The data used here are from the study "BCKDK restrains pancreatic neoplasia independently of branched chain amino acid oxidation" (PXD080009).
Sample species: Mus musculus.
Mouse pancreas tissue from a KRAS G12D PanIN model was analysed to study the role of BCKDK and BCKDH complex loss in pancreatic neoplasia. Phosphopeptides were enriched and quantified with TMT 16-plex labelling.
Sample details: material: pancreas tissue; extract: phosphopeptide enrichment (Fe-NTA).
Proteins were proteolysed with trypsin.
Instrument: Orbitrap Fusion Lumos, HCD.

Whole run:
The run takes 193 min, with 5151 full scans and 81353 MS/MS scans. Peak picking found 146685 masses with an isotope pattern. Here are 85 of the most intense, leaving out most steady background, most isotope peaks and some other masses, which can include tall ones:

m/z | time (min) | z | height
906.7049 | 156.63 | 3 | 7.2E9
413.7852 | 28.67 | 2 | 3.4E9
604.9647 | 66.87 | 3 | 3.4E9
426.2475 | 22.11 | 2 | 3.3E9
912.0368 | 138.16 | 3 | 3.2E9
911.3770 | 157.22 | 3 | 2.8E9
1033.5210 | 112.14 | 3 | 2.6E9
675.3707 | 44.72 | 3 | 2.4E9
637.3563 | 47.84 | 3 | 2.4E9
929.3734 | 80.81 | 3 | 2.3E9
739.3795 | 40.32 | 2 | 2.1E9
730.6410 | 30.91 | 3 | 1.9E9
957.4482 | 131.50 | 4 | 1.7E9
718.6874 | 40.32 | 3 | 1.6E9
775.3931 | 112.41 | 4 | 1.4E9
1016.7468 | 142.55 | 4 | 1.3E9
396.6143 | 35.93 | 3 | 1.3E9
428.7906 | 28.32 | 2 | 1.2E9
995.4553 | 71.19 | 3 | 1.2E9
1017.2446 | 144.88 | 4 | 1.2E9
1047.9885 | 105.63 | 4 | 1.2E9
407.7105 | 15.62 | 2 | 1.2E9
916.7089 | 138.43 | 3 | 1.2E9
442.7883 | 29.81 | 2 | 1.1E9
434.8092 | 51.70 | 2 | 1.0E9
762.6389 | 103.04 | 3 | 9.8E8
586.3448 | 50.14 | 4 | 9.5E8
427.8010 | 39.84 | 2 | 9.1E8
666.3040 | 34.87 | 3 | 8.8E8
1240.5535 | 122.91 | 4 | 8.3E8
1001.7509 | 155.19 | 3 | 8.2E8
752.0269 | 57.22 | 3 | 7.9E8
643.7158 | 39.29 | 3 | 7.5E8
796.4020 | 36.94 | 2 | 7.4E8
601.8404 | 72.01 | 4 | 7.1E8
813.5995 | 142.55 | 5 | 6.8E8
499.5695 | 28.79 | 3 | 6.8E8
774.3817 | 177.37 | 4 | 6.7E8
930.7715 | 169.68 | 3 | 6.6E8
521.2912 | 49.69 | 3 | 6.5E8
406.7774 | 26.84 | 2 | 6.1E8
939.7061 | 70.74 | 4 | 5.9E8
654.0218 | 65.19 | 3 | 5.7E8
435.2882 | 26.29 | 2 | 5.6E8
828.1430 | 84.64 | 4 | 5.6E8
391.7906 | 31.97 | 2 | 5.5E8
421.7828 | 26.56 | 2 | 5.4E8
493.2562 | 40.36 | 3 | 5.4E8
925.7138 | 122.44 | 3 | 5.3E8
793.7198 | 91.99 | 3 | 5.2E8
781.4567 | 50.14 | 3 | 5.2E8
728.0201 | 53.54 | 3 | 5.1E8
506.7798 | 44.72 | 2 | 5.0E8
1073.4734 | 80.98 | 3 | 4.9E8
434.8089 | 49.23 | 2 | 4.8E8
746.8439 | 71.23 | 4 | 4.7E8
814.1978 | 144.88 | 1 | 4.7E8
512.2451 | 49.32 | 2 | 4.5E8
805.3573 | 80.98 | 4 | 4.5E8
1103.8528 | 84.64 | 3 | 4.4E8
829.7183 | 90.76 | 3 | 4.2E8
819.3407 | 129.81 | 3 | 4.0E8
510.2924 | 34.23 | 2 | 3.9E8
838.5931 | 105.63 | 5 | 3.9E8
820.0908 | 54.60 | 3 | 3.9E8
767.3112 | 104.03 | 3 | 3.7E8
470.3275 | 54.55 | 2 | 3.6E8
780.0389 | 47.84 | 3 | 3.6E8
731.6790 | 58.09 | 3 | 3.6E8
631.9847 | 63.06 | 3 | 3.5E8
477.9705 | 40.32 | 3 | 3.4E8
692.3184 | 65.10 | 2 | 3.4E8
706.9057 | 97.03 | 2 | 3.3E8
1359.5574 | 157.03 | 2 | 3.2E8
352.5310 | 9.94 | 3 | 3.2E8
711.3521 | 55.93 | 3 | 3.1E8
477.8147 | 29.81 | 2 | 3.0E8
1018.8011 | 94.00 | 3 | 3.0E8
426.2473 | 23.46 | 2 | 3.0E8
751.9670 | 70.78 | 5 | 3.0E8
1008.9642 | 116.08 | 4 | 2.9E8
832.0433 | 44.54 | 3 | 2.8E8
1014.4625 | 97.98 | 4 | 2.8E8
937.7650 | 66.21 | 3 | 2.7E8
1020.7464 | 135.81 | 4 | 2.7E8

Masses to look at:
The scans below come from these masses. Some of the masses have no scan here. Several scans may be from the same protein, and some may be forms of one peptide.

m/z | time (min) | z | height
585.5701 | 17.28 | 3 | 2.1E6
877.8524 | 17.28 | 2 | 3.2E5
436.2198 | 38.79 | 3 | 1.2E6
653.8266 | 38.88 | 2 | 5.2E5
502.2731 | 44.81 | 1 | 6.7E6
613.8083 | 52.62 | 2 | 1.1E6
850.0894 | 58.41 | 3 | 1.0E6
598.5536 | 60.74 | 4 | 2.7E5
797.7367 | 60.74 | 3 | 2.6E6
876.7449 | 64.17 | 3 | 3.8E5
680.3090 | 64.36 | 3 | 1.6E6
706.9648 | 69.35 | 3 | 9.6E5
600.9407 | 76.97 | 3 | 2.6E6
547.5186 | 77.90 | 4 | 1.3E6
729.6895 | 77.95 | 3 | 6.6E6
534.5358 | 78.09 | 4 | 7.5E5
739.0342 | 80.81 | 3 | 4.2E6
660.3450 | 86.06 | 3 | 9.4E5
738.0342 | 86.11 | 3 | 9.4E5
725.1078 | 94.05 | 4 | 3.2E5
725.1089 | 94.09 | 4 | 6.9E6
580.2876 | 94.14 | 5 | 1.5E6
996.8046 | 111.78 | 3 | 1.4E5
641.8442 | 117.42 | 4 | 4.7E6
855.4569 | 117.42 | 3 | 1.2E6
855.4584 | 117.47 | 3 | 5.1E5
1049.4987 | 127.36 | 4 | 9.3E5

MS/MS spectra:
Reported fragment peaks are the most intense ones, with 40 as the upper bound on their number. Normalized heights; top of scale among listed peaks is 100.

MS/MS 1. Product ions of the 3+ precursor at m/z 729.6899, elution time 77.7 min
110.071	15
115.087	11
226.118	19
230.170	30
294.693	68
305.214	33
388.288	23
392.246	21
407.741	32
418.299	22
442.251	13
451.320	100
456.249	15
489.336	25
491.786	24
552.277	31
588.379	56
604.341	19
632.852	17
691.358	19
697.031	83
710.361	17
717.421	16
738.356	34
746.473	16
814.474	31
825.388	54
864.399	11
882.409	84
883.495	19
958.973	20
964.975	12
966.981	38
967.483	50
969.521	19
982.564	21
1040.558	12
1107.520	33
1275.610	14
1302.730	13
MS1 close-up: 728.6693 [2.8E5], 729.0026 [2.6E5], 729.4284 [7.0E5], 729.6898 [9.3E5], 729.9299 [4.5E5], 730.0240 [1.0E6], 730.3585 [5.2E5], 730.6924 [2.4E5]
Likeliest peptide: [TMTpro]-SC[Carbamidomethyl]WSGPQVS[Phospho]PEHK[TMTpro]
Confidence: high
Protein: Serine/arginine repetitive matrix protein 2 (Srrm2, Q8BTI8)
Explained peaks: [(451.320, "y1+"), (588.379, "y2+"), (294.693, "y2++"), (717.421, "y3+"), (814.474, "y4+"), (407.741, "y4++"), (392.246, "b1+"), (552.277, "b2+"), (738.356, "b3+"), (825.388, "b4+"), (882.409, "b5+"), (1107.520, "b7+"), (883.495, "y5-H3PO4+"), (442.251, "y5-H3PO4++"), (982.564, "y6-H3PO4+"), (491.786, "y6-H3PO4++"), (604.341, "y8-H3PO4++"), (632.852, "y9-H3PO4++"), (864.399, "b5-H2O+"), (1275.610, "b9-H3PO4+"), (710.361, "a3+"), (697.031, "precursor-H3PO4+++"), (226.118, "internal-PQ"), (110.071, "imm(H)"), (305.214, "tag ion")]

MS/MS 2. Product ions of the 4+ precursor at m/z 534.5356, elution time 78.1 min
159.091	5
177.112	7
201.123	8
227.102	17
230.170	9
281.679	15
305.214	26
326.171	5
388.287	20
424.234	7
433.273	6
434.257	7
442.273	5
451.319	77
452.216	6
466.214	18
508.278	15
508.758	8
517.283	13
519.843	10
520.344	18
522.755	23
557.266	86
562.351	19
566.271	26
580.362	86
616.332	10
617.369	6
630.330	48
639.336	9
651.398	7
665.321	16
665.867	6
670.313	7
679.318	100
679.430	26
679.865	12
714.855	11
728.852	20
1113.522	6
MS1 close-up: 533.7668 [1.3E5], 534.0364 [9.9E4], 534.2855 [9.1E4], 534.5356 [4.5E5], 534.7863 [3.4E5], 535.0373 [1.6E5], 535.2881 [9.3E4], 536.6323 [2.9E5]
Likeliest peptide: [TMTpro]-RSSS[Phospho]ELSPEVVEK[TMTpro]
Confidence: very low
Close rivals: [TMTpro]-RSS[Phospho]SELSPEVVEK[TMTpro], very low; [TMTpro]-RS[Phospho]SSELSPEVVEK[TMTpro], very low
The fragments leave the site open.
Protein: Serine/arginine repetitive matrix protein 2 (Srrm2, Q8BTI8)
Explained peaks for the leading candidate: [(451.319, "y1+"), (580.362, "y2+"), (679.430, "y3+"), (466.214, "b5++"), (522.755, "b6++"), (566.271, "b7++"), (679.318, "b9++"), (728.852, "b10++"), (562.351, "y2-H2O+"), (281.679, "y2-H2O++"), (617.369, "b3-H2O+"), (1113.522, "b7-H2O+"), (517.283, "b7-H3PO4++"), (557.266, "b7-H2O++"), (630.330, "b9-H3PO4++"), (670.313, "b9-H2O++"), (679.865, "b10-H3PO4++"), (201.123, "internal-LS"), (227.102, "internal-PE"), (326.171, "internal-PEV"), (305.214, "tag ion")]

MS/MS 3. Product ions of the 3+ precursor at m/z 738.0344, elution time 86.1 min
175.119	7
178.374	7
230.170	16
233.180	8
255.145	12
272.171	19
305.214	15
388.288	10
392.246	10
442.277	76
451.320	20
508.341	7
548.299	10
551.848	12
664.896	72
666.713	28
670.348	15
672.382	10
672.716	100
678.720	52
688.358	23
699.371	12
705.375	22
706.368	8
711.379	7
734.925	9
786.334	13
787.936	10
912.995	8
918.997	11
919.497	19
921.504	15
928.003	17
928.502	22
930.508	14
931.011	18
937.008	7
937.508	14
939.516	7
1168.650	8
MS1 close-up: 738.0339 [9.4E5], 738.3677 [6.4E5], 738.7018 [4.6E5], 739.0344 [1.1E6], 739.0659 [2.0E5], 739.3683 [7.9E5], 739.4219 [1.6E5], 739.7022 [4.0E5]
Likeliest peptide: [TMTpro]-SSS[Phospho]AS[Phospho]PELK[TMTpro]DGLPR
Confidence: low
Close rivals: [TMTpro]-SS[Phospho]SAS[Phospho]PELK[TMTpro]DGLPR, low
The fragments leave the site open.
Protein: Serine/arginine repetitive matrix protein 2 (Srrm2, Q8BTI8)
Explained peaks for the leading candidate: [(175.119, "y1+"), (272.171, "y2+"), (442.277, "y4+"), (551.848, "y7++"), (664.896, "y9++"), (392.246, "b1+"), (255.145, "y2-NH3+"), (734.925, "y11-H3PO4++"), (548.299, "b3-H3PO4+"), (786.334, "b5-H3PO4+"), (705.375, "precursor-H3PO4+++"), (305.214, "tag ion")]

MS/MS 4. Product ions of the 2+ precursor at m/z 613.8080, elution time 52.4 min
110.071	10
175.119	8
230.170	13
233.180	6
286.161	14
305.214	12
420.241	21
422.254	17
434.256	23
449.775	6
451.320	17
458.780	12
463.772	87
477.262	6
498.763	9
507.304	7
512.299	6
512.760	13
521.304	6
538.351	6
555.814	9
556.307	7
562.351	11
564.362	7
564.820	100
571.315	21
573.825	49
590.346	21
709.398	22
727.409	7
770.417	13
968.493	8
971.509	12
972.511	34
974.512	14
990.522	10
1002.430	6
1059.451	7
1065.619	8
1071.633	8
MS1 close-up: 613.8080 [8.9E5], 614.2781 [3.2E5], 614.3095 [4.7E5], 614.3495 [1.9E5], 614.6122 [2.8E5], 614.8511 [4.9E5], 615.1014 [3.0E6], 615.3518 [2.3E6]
Likeliest peptide: [TMTpro]-DGLPRT[Phospho]PS
Confidence: high
Protein: Serine/arginine repetitive matrix protein 2 (Srrm2, Q8BTI8)
Explained peaks: [(420.241, "b1+"), (477.262, "b2+"), (590.346, "b3+"), (422.254, "b5++"), (512.760, "b6++"), (709.398, "y7-H3PO4+"), (463.772, "b6-H3PO4++"), (512.299, "b7-H3PO4++"), (562.351, "a3+"), (564.820, "precursor-H3PO4++"), (305.214, "tag ion")]

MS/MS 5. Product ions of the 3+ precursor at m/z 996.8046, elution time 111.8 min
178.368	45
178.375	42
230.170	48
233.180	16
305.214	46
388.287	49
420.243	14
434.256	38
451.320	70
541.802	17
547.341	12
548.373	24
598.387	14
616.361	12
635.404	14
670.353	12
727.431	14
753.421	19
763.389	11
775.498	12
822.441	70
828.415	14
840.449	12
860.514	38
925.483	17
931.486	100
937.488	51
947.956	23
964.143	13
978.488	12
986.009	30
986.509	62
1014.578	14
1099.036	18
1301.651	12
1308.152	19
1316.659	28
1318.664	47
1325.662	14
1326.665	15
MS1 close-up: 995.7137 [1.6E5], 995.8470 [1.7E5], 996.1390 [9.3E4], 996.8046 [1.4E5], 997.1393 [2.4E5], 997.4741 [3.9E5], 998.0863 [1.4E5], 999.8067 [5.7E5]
Likeliest peptide: [TMTpro]-ELS[Phospho]HS[Phospho]PPRENSFESSLEFK[TMTpro]
Confidence: medium
Close rivals: [TMTpro]-ELSHS[Phospho]PPRENS[Phospho]FESSLEFK[TMTpro], very low; [TMTpro]-ELS[Phospho]HSPPRENS[Phospho]FESSLEFK[TMTpro], very low
The fragments leave the site open.
Protein: Serine/arginine repetitive matrix protein 2 (Srrm2, Q8BTI8)
Explained peaks for the leading candidate: [(451.320, "y1+"), (598.387, "y2+"), (727.431, "y3+"), (1014.578, "y6+"), (937.488, "y13++"), (986.009, "y14++"), (434.256, "b1+"), (547.341, "b2+"), (616.361, "b3-H3PO4+"), (753.421, "b4-H3PO4+"), (964.143, "precursor-H3PO4+++"), (305.214, "tag ion"), (986.509, "y14++ M+1")]

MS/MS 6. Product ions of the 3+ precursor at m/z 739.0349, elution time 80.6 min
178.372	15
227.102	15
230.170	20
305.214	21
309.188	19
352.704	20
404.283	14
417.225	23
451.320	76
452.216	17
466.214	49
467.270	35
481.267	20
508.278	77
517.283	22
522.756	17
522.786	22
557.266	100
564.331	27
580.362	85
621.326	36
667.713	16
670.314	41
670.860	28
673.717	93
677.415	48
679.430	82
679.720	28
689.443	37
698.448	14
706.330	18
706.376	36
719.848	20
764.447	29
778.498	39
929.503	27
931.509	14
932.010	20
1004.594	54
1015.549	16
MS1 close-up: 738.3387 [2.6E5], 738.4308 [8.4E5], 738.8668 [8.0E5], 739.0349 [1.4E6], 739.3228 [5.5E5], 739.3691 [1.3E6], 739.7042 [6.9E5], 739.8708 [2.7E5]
Likeliest peptide: [TMTpro]-RSS[Phospho]SELS[Phospho]PEVVEK[TMTpro]
Confidence: low
Close rivals: [TMTpro]-RS[Phospho]SSELS[Phospho]PEVVEK[TMTpro], very low; [TMTpro]-RSSS[Phospho]ELS[Phospho]PEVVEK[TMTpro], very low
The fragments leave the site open.
Protein: Serine/arginine repetitive matrix protein 2 (Srrm2, Q8BTI8)
Explained peaks for the leading candidate: [(451.320, "y1+"), (580.362, "y2+"), (679.430, "y3+"), (778.498, "y4+"), (1004.594, "y6+"), (466.214, "b5++"), (522.756, "b6++"), (309.188, "b3-H3PO4++"), (352.704, "b4-H3PO4++"), (417.225, "b5-H3PO4++"), (557.266, "b7-H3PO4++"), (670.314, "b9-H3PO4++"), (719.848, "b10-H3PO4++"), (706.376, "precursor-H3PO4+++"), (227.102, "internal-PE"), (305.214, "tag ion")]

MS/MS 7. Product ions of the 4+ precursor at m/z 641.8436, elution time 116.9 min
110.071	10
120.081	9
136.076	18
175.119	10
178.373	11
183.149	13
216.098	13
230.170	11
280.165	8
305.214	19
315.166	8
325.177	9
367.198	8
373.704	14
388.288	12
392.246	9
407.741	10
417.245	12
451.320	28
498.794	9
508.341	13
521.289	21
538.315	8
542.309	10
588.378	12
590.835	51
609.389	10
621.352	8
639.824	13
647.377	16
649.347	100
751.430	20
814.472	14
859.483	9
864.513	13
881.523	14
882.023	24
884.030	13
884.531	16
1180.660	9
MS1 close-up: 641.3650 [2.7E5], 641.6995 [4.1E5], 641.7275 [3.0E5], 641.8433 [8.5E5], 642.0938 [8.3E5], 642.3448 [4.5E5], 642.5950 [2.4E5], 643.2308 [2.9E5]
Likeliest peptide: [TMTpro]-SEQPLSQVLPSLS[Phospho]PEHK[TMTpro]
Confidence: fairly high
Protein: Serine/arginine repetitive matrix protein 2 (Srrm2, Q8BTI8)
Explained peaks: [(451.320, "y1+"), (588.378, "y2+"), (814.472, "y4+"), (407.741, "y4++"), (639.824, "y8++"), (392.246, "b1+"), (521.289, "b2+"), (649.347, "b3+"), (859.483, "b5+"), (498.794, "y6-H3PO4++"), (542.309, "y7-H3PO4++"), (1180.660, "y8-H3PO4+"), (590.835, "y8-H3PO4++"), (647.377, "y9-H3PO4++"), (621.352, "a3+"), (216.098, "internal-SQ"), (315.166, "internal-SQV"), (110.071, "imm(H)"), (305.214, "tag ion")]

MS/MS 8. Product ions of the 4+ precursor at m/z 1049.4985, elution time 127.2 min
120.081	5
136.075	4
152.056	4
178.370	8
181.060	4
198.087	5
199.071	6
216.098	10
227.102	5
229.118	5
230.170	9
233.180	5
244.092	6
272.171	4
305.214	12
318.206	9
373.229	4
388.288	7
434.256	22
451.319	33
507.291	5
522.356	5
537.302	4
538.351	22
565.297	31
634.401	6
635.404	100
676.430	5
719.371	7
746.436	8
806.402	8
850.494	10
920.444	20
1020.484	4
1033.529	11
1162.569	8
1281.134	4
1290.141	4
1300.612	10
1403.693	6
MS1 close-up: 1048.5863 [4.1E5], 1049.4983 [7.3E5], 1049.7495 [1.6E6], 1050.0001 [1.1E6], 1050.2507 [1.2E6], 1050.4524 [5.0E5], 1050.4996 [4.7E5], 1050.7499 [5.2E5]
Likeliest peptide: [TMTpro]-EMPGSNIESS[Phospho]PEVEERPAVLS[Phospho]ALDQSQSQPSK[TMTpro]
Confidence: very low
Close rivals: [TMTpro]-EMPGSNIESS[Phospho]PEVEERPAVLSALDQS[Phospho]QSQPSK[TMTpro], very low; [TMTpro]-EMPGSNIES[Phospho]S[Phospho]PEVEERPAVLSALDQSQSQPSK[TMTpro], very low; [TMTpro]-EMPGSNIESSPEVEERPAVLS[Phospho]ALDQS[Phospho]QSQPSK[TMTpro], very low
The fragments leave the site open.
Protein: Serine/arginine repetitive matrix protein 2 (Srrm2, Q8BTI8), if the peptide is right
Explained peaks for the leading candidate: [(451.319, "y1+"), (538.351, "y2+"), (635.404, "y3+"), (318.206, "y3++"), (850.494, "y5+"), (434.256, "b1+"), (565.297, "b2+"), (719.371, "b4+"), (806.402, "b5+"), (920.444, "b6+"), (1033.529, "b7+"), (1162.569, "b8+"), (746.436, "y4-NH3+"), (373.229, "y4-H2O++"), (537.302, "a2+"), (198.087, "internal-QS-H2O"), (216.098, "internal-QS"), (227.102, "internal-PE"), (229.118, "internal-EV"), (244.092, "internal-DQ"), (305.214, "tag ion")]

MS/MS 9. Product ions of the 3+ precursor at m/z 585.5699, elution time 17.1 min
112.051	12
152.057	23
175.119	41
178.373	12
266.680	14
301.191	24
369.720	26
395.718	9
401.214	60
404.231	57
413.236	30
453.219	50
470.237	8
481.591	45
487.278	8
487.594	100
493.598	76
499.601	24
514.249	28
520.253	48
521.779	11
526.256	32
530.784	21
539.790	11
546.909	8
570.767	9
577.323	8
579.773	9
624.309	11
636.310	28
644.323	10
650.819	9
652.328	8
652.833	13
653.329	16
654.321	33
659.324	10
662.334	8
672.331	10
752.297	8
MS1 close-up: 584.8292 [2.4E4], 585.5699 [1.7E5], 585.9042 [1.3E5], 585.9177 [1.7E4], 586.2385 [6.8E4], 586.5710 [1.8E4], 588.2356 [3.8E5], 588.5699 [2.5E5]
Likeliest peptide: [TMTpro]-ARS[Phospho]HS[Phospho]PSS[Phospho]PER
Confidence: fairly high
Protein: Serine/arginine repetitive matrix protein 2 (Srrm2, Q8BTI8)
Explained peaks: [(175.119, "y1+"), (401.214, "y3+"), (752.297, "y6+"), (266.680, "b2++"), (470.237, "y4-H3PO4+"), (654.321, "y6-H3PO4+"), (301.191, "b3-H3PO4++"), (369.720, "b4-H3PO4++"), (453.219, "b5-H3PO4++")]

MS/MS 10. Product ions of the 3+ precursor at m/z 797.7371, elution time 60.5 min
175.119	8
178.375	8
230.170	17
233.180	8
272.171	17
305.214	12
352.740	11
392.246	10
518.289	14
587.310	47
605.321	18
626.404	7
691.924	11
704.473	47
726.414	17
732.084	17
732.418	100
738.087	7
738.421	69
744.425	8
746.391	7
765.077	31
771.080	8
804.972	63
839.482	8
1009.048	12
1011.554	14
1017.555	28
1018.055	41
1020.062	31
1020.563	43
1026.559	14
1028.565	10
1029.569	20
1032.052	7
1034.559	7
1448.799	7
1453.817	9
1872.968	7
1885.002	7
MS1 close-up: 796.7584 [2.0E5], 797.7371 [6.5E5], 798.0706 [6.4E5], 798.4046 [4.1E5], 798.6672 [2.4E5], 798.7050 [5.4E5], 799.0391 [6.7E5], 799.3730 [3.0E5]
Likeliest peptide: [TMTpro]-SGS[Phospho]S[Phospho]PEMK[TMTpro]DK[TMTpro]PR
Confidence: high
Protein: Serine/arginine repetitive matrix protein 2 (Srrm2, Q8BTI8)
Explained peaks: [(175.119, "y1+"), (272.171, "y2+"), (704.473, "y3+"), (352.740, "y3++"), (626.404, "y5++"), (691.924, "y6++"), (804.972, "y8++"), (392.246, "b1+"), (839.482, "y9-H3PO4++"), (518.289, "b3-H3PO4+"), (765.077, "precursor-H3PO4+++"), (305.214, "tag ion")]

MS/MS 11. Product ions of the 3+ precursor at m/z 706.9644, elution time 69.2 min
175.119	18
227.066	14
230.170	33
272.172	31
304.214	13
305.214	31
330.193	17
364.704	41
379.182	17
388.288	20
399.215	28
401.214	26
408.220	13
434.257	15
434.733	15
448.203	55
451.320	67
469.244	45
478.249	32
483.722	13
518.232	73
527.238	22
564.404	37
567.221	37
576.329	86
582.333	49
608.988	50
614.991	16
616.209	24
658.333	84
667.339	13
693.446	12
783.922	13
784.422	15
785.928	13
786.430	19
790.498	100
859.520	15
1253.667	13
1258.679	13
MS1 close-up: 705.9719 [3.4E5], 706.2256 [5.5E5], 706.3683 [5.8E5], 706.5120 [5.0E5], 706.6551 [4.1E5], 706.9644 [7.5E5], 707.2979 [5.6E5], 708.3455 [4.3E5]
Likeliest peptide: [TMTpro]-ERS[Phospho]S[Phospho]S[Phospho]AS[Phospho]PELK[TMTpro]
Confidence: fairly high
Protein: Serine/arginine repetitive matrix protein 2 (Srrm2, Q8BTI8)
Explained peaks: [(451.320, "y1+"), (564.404, "y2+"), (693.446, "y3+"), (790.498, "y4+"), (434.257, "b1+"), (379.182, "b3++"), (859.520, "y5-H3PO4+"), (330.193, "b3-H3PO4++"), (616.209, "b7-H3PO4++"), (305.214, "tag ion")]

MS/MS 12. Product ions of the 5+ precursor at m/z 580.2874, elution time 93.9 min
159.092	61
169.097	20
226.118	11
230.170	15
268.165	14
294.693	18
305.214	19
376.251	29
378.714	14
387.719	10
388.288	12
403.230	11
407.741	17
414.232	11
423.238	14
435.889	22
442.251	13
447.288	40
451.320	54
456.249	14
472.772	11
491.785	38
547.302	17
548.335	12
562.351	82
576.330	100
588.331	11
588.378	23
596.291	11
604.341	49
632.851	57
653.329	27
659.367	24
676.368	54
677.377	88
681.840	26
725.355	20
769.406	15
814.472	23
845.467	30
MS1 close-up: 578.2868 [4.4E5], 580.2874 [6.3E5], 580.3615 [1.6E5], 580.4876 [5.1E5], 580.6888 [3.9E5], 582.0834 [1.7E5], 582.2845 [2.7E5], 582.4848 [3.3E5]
Compared with scan 1, the neutral mass is about 710.35 Da heavier. Recurring here: that scan's y1+, y2+, y2++, y4+ and y4++.
Likeliest peptide: [TMTpro]-AAETPAVASC[Carbamidomethyl]WSGPQVS[Phospho]PEHK[TMTpro]
Confidence: high
Protein: Serine/arginine repetitive matrix protein 2 (Srrm2, Q8BTI8)
Explained peaks: [(451.320, "y1+"), (588.378, "y2+"), (294.693, "y2++"), (814.472, "y4+"), (407.741, "y4++"), (653.329, "y8++"), (435.889, "y8+++"), (681.840, "y9++"), (725.355, "y10++"), (376.251, "b1+"), (447.288, "b2+"), (576.330, "b3+"), (677.377, "b4+"), (845.467, "b6+"), (442.251, "y5-H3PO4++"), (491.785, "y6-H3PO4++"), (596.291, "y7-NH3++"), (604.341, "y8-H3PO4++"), (632.851, "y9-H3PO4++"), (676.368, "y10-H3PO4++"), (769.406, "y11-H3PO4++"), (659.367, "b4-H2O+"), (548.335, "a3+"), (169.097, "internal-PA"), (226.118, "internal-PQ"), (268.165, "internal-PAV"), (159.092, "imm(W)"), (305.214, "tag ion")]

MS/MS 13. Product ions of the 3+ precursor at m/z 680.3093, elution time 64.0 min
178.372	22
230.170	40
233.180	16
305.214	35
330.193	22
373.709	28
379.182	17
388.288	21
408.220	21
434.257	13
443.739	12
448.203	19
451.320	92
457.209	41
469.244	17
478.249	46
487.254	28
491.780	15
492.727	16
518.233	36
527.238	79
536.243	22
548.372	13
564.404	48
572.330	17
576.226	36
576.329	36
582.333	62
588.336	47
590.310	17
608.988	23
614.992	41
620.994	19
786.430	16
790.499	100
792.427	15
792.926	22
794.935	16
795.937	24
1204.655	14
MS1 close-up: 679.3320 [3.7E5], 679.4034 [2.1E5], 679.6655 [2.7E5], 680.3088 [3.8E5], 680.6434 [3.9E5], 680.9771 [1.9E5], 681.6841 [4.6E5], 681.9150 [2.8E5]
Compared with scan 11, this peptide measures about 79.97 Da lighter. Recurring here: scan 11's b1+, b3++, y1+, y2+ and y4+.
Likeliest peptide: [TMTpro]-ERS[Phospho]SS[Phospho]AS[Phospho]PELK[TMTpro]
Confidence: fairly high
Protein: Serine/arginine repetitive matrix protein 2 (Srrm2, Q8BTI8)
Explained peaks: [(451.320, "y1+"), (564.404, "y2+"), (790.499, "y4+"), (434.257, "b1+"), (379.182, "b3++"), (330.193, "b3-H3PO4++"), (373.709, "b4-H3PO4++"), (457.209, "b5-H3PO4++"), (492.727, "b6-H3PO4++"), (576.226, "b7-H3PO4++"), (305.214, "tag ion")]

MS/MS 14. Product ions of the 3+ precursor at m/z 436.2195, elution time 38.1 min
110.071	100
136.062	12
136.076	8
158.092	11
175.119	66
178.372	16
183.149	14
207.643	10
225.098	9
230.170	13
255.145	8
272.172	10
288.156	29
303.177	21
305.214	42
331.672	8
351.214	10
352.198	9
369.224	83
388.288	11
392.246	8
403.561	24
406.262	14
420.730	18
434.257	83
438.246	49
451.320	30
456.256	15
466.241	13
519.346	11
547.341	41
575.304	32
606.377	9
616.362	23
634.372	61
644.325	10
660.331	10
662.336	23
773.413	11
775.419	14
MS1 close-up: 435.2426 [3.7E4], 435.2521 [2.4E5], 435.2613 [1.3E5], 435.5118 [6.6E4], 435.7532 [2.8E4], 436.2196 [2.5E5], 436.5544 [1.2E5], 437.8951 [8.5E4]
Likeliest peptide: [TMTpro]-ELSHS[Phospho]PPR
Confidence: high
Protein: Serine/arginine repetitive matrix protein 2 (Srrm2, Q8BTI8)
Explained peaks: [(175.119, "y1+"), (272.172, "y2+"), (369.224, "y3+"), (225.098, "y5+++"), (434.257, "b1+"), (547.341, "b2+"), (634.372, "b3+"), (158.092, "y1-NH3+"), (255.145, "y2-NH3+"), (351.214, "y3-H2O+"), (352.198, "y3-NH3+"), (438.246, "y4-H3PO4+"), (575.304, "y5-H3PO4+"), (288.156, "y5-H3PO4++"), (662.336, "y6-H3PO4+"), (331.672, "y6-H3PO4++"), (775.419, "y7-H3PO4+"), (616.362, "b3-H2O+"), (420.730, "b5-H3PO4++"), (406.262, "a1+"), (519.346, "a2+"), (606.377, "a3+"), (403.561, "precursor-H3PO4+++"), (110.071, "imm(H)"), (305.214, "tag ion")]

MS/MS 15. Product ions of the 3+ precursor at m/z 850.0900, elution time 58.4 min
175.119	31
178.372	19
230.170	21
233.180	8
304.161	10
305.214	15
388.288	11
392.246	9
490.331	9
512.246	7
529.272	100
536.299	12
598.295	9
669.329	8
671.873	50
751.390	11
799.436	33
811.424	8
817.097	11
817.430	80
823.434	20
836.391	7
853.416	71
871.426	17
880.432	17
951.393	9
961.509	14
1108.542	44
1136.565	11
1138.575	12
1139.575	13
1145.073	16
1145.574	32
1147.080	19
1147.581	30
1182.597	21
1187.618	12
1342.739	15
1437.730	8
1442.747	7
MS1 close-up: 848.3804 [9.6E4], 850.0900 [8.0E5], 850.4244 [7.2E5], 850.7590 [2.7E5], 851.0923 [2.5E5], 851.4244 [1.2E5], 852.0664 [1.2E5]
Likeliest peptide: [TMTpro]-SGSSQELDGK[TMTpro]PSAS[Phospho]PQER
Confidence: high
Protein: Serine/arginine repetitive matrix protein 2 (Srrm2, Q8BTI8)
Explained peaks: [(175.119, "y1+"), (304.161, "y2+"), (529.272, "y4+"), (951.393, "y8+"), (392.246, "b1+"), (536.299, "b3+"), (751.390, "b5+"), (880.432, "b6+"), (1108.542, "b8+"), (799.436, "b10++"), (512.246, "y4-NH3+"), (598.295, "y5-H3PO4+"), (669.329, "y6-H3PO4+"), (853.416, "y8-H3PO4+"), (1342.739, "y10-H3PO4+"), (671.873, "y10-H3PO4++"), (961.509, "b14-H3PO4++"), (1138.575, "b17-H3PO4++"), (817.430, "precursor-H3PO4+++"), (490.331, "internal-GK[TMTpro]"), (305.214, "tag ion")]

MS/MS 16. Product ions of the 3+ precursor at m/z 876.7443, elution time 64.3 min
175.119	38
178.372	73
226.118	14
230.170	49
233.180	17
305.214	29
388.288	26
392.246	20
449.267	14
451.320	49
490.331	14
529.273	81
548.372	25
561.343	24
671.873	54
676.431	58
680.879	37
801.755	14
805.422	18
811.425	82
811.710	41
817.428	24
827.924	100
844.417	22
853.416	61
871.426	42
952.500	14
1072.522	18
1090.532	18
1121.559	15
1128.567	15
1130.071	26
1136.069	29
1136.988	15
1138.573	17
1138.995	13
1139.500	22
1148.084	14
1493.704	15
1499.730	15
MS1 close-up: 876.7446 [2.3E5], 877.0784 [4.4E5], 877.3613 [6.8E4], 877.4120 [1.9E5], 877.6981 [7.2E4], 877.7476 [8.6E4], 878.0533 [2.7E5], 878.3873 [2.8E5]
Likeliest peptide: [TMTpro]-SGS[Phospho]SQELDGK[TMTpro]PSAS[Phospho]PQER
Confidence: very low
Close rivals: [TMTpro]-SGSS[Phospho]QELDGK[TMTpro]PSAS[Phospho]PQER, very low; [TMTpro]-SGS[Phospho]S[Phospho]QELDGK[TMTpro]PSASPQER, very low; [TMTpro]-SGS[Phospho]SQELDGK[TMTpro]PS[Phospho]ASPQER, very low
The fragments leave the site open.
Protein: Serine/arginine repetitive matrix protein 2 (Srrm2, Q8BTI8)
Explained peaks for the leading candidate: [(175.119, "y1+"), (529.273, "y4+"), (392.246, "b1+"), (449.267, "b2+"), (853.416, "y8-H3PO4+"), (671.873, "y10-H3PO4++"), (1090.532, "b8-H3PO4+"), (305.214, "tag ion")]

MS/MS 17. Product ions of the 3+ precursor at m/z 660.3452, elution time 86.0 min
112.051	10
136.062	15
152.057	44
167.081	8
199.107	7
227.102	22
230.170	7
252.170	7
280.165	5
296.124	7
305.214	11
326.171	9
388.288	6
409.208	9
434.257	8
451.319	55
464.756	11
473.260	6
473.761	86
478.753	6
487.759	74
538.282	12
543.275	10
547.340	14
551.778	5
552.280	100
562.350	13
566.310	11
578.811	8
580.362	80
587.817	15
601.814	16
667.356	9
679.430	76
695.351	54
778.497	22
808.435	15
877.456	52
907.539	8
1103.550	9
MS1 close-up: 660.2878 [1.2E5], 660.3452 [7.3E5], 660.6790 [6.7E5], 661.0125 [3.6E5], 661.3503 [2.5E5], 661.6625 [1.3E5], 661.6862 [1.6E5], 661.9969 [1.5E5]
Likeliest peptide: [TMTpro]-SSSELS[Phospho]PEVVEK[TMTpro]
Confidence: high
Protein: Serine/arginine repetitive matrix protein 2 (Srrm2, Q8BTI8)
Explained peaks: [(451.319, "y1+"), (580.362, "y2+"), (679.430, "y3+"), (778.497, "y4+"), (907.539, "y5+"), (566.310, "b3+"), (695.351, "b4+"), (808.435, "b5+"), (562.350, "y2-H2O+"), (877.456, "b6-H3PO4+"), (1103.550, "b8-H3PO4+"), (667.356, "a4+"), (199.107, "internal-PE-CO"), (227.102, "internal-PE"), (326.171, "internal-PEV"), (305.214, "tag ion")]

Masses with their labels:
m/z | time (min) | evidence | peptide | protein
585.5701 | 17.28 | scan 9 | [TMTpro]-ARS[Phospho]HS[Phospho]PSS[Phospho]PER | Srrm2
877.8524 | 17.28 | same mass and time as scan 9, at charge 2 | [TMTpro]-ARS[Phospho]HS[Phospho]PSS[Phospho]PER | Srrm2
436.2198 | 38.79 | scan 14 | [TMTpro]-ELSHS[Phospho]PPR | Srrm2
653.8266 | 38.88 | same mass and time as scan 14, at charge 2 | [TMTpro]-ELSHS[Phospho]PPR | Srrm2
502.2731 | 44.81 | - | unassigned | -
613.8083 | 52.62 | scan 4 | [TMTpro]-DGLPRT[Phospho]PS | Srrm2
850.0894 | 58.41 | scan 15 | [TMTpro]-SGSSQELDGK[TMTpro]PSAS[Phospho]PQER | Srrm2
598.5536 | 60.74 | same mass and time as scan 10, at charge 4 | [TMTpro]-SGS[Phospho]S[Phospho]PEMK[TMTpro]DK[TMTpro]PR | Srrm2
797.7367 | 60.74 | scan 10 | [TMTpro]-SGS[Phospho]S[Phospho]PEMK[TMTpro]DK[TMTpro]PR | Srrm2
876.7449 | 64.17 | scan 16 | [TMTpro]-SGS[Phospho]SQELDGK[TMTpro]PSAS[Phospho]PQER (site uncertain) | Srrm2
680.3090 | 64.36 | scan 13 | [TMTpro]-ERS[Phospho]SS[Phospho]AS[Phospho]PELK[TMTpro] | Srrm2
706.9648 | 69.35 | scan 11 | [TMTpro]-ERS[Phospho]S[Phospho]S[Phospho]AS[Phospho]PELK[TMTpro] | Srrm2
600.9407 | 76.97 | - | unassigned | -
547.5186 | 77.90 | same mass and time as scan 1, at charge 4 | [TMTpro]-SC[Carbamidomethyl]WSGPQVS[Phospho]PEHK[TMTpro] | Srrm2
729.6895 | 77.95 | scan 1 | [TMTpro]-SC[Carbamidomethyl]WSGPQVS[Phospho]PEHK[TMTpro] | Srrm2
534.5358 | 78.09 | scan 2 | [TMTpro]-RSSS[Phospho]ELSPEVVEK[TMTpro] (site uncertain) | Srrm2
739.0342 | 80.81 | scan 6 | [TMTpro]-RSS[Phospho]SELS[Phospho]PEVVEK[TMTpro] (site uncertain) | Srrm2
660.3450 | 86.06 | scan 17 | [TMTpro]-SSSELS[Phospho]PEVVEK[TMTpro] | Srrm2
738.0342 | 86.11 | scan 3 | [TMTpro]-SSS[Phospho]AS[Phospho]PELK[TMTpro]DGLPR (site uncertain) | Srrm2
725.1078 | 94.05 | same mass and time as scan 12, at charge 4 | [TMTpro]-AAETPAVASC[Carbamidomethyl]WSGPQVS[Phospho]PEHK[TMTpro] | Srrm2
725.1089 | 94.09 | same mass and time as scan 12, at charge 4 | [TMTpro]-AAETPAVASC[Carbamidomethyl]WSGPQVS[Phospho]PEHK[TMTpro] | Srrm2
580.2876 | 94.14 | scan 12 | [TMTpro]-AAETPAVASC[Carbamidomethyl]WSGPQVS[Phospho]PEHK[TMTpro] | Srrm2
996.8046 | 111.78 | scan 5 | [TMTpro]-ELS[Phospho]HS[Phospho]PPRENSFESSLEFK[TMTpro] (site uncertain) | Srrm2
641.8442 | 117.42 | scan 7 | [TMTpro]-SEQPLSQVLPSLS[Phospho]PEHK[TMTpro] | Srrm2
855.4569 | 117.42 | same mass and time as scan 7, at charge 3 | [TMTpro]-SEQPLSQVLPSLS[Phospho]PEHK[TMTpro] | Srrm2
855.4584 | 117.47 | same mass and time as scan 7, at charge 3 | [TMTpro]-SEQPLSQVLPSLS[Phospho]PEHK[TMTpro] | Srrm2
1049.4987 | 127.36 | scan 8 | [TMTpro]-EMPGSNIESS[Phospho]PEVEERPAVLS[Phospho]ALDQSQSQPSK[TMTpro] (only a guess) | Srrm2, if the peptide is right

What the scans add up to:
- Scans 1, 2, 3, 4, 5, 6, 7, 9, 10, 11, 12, 13, 14, 15, 16 and 17: 13 peptides of Serine/arginine repetitive matrix protein 2 (Srrm2, Q8BTI8). These scans cover residues 1204-1220, 1253-1292, 1337-1349, 1374-1392, 1451-1461, 1495-1512 and 1554-1565 of its 2703 residues. Scan 8 may belong here too.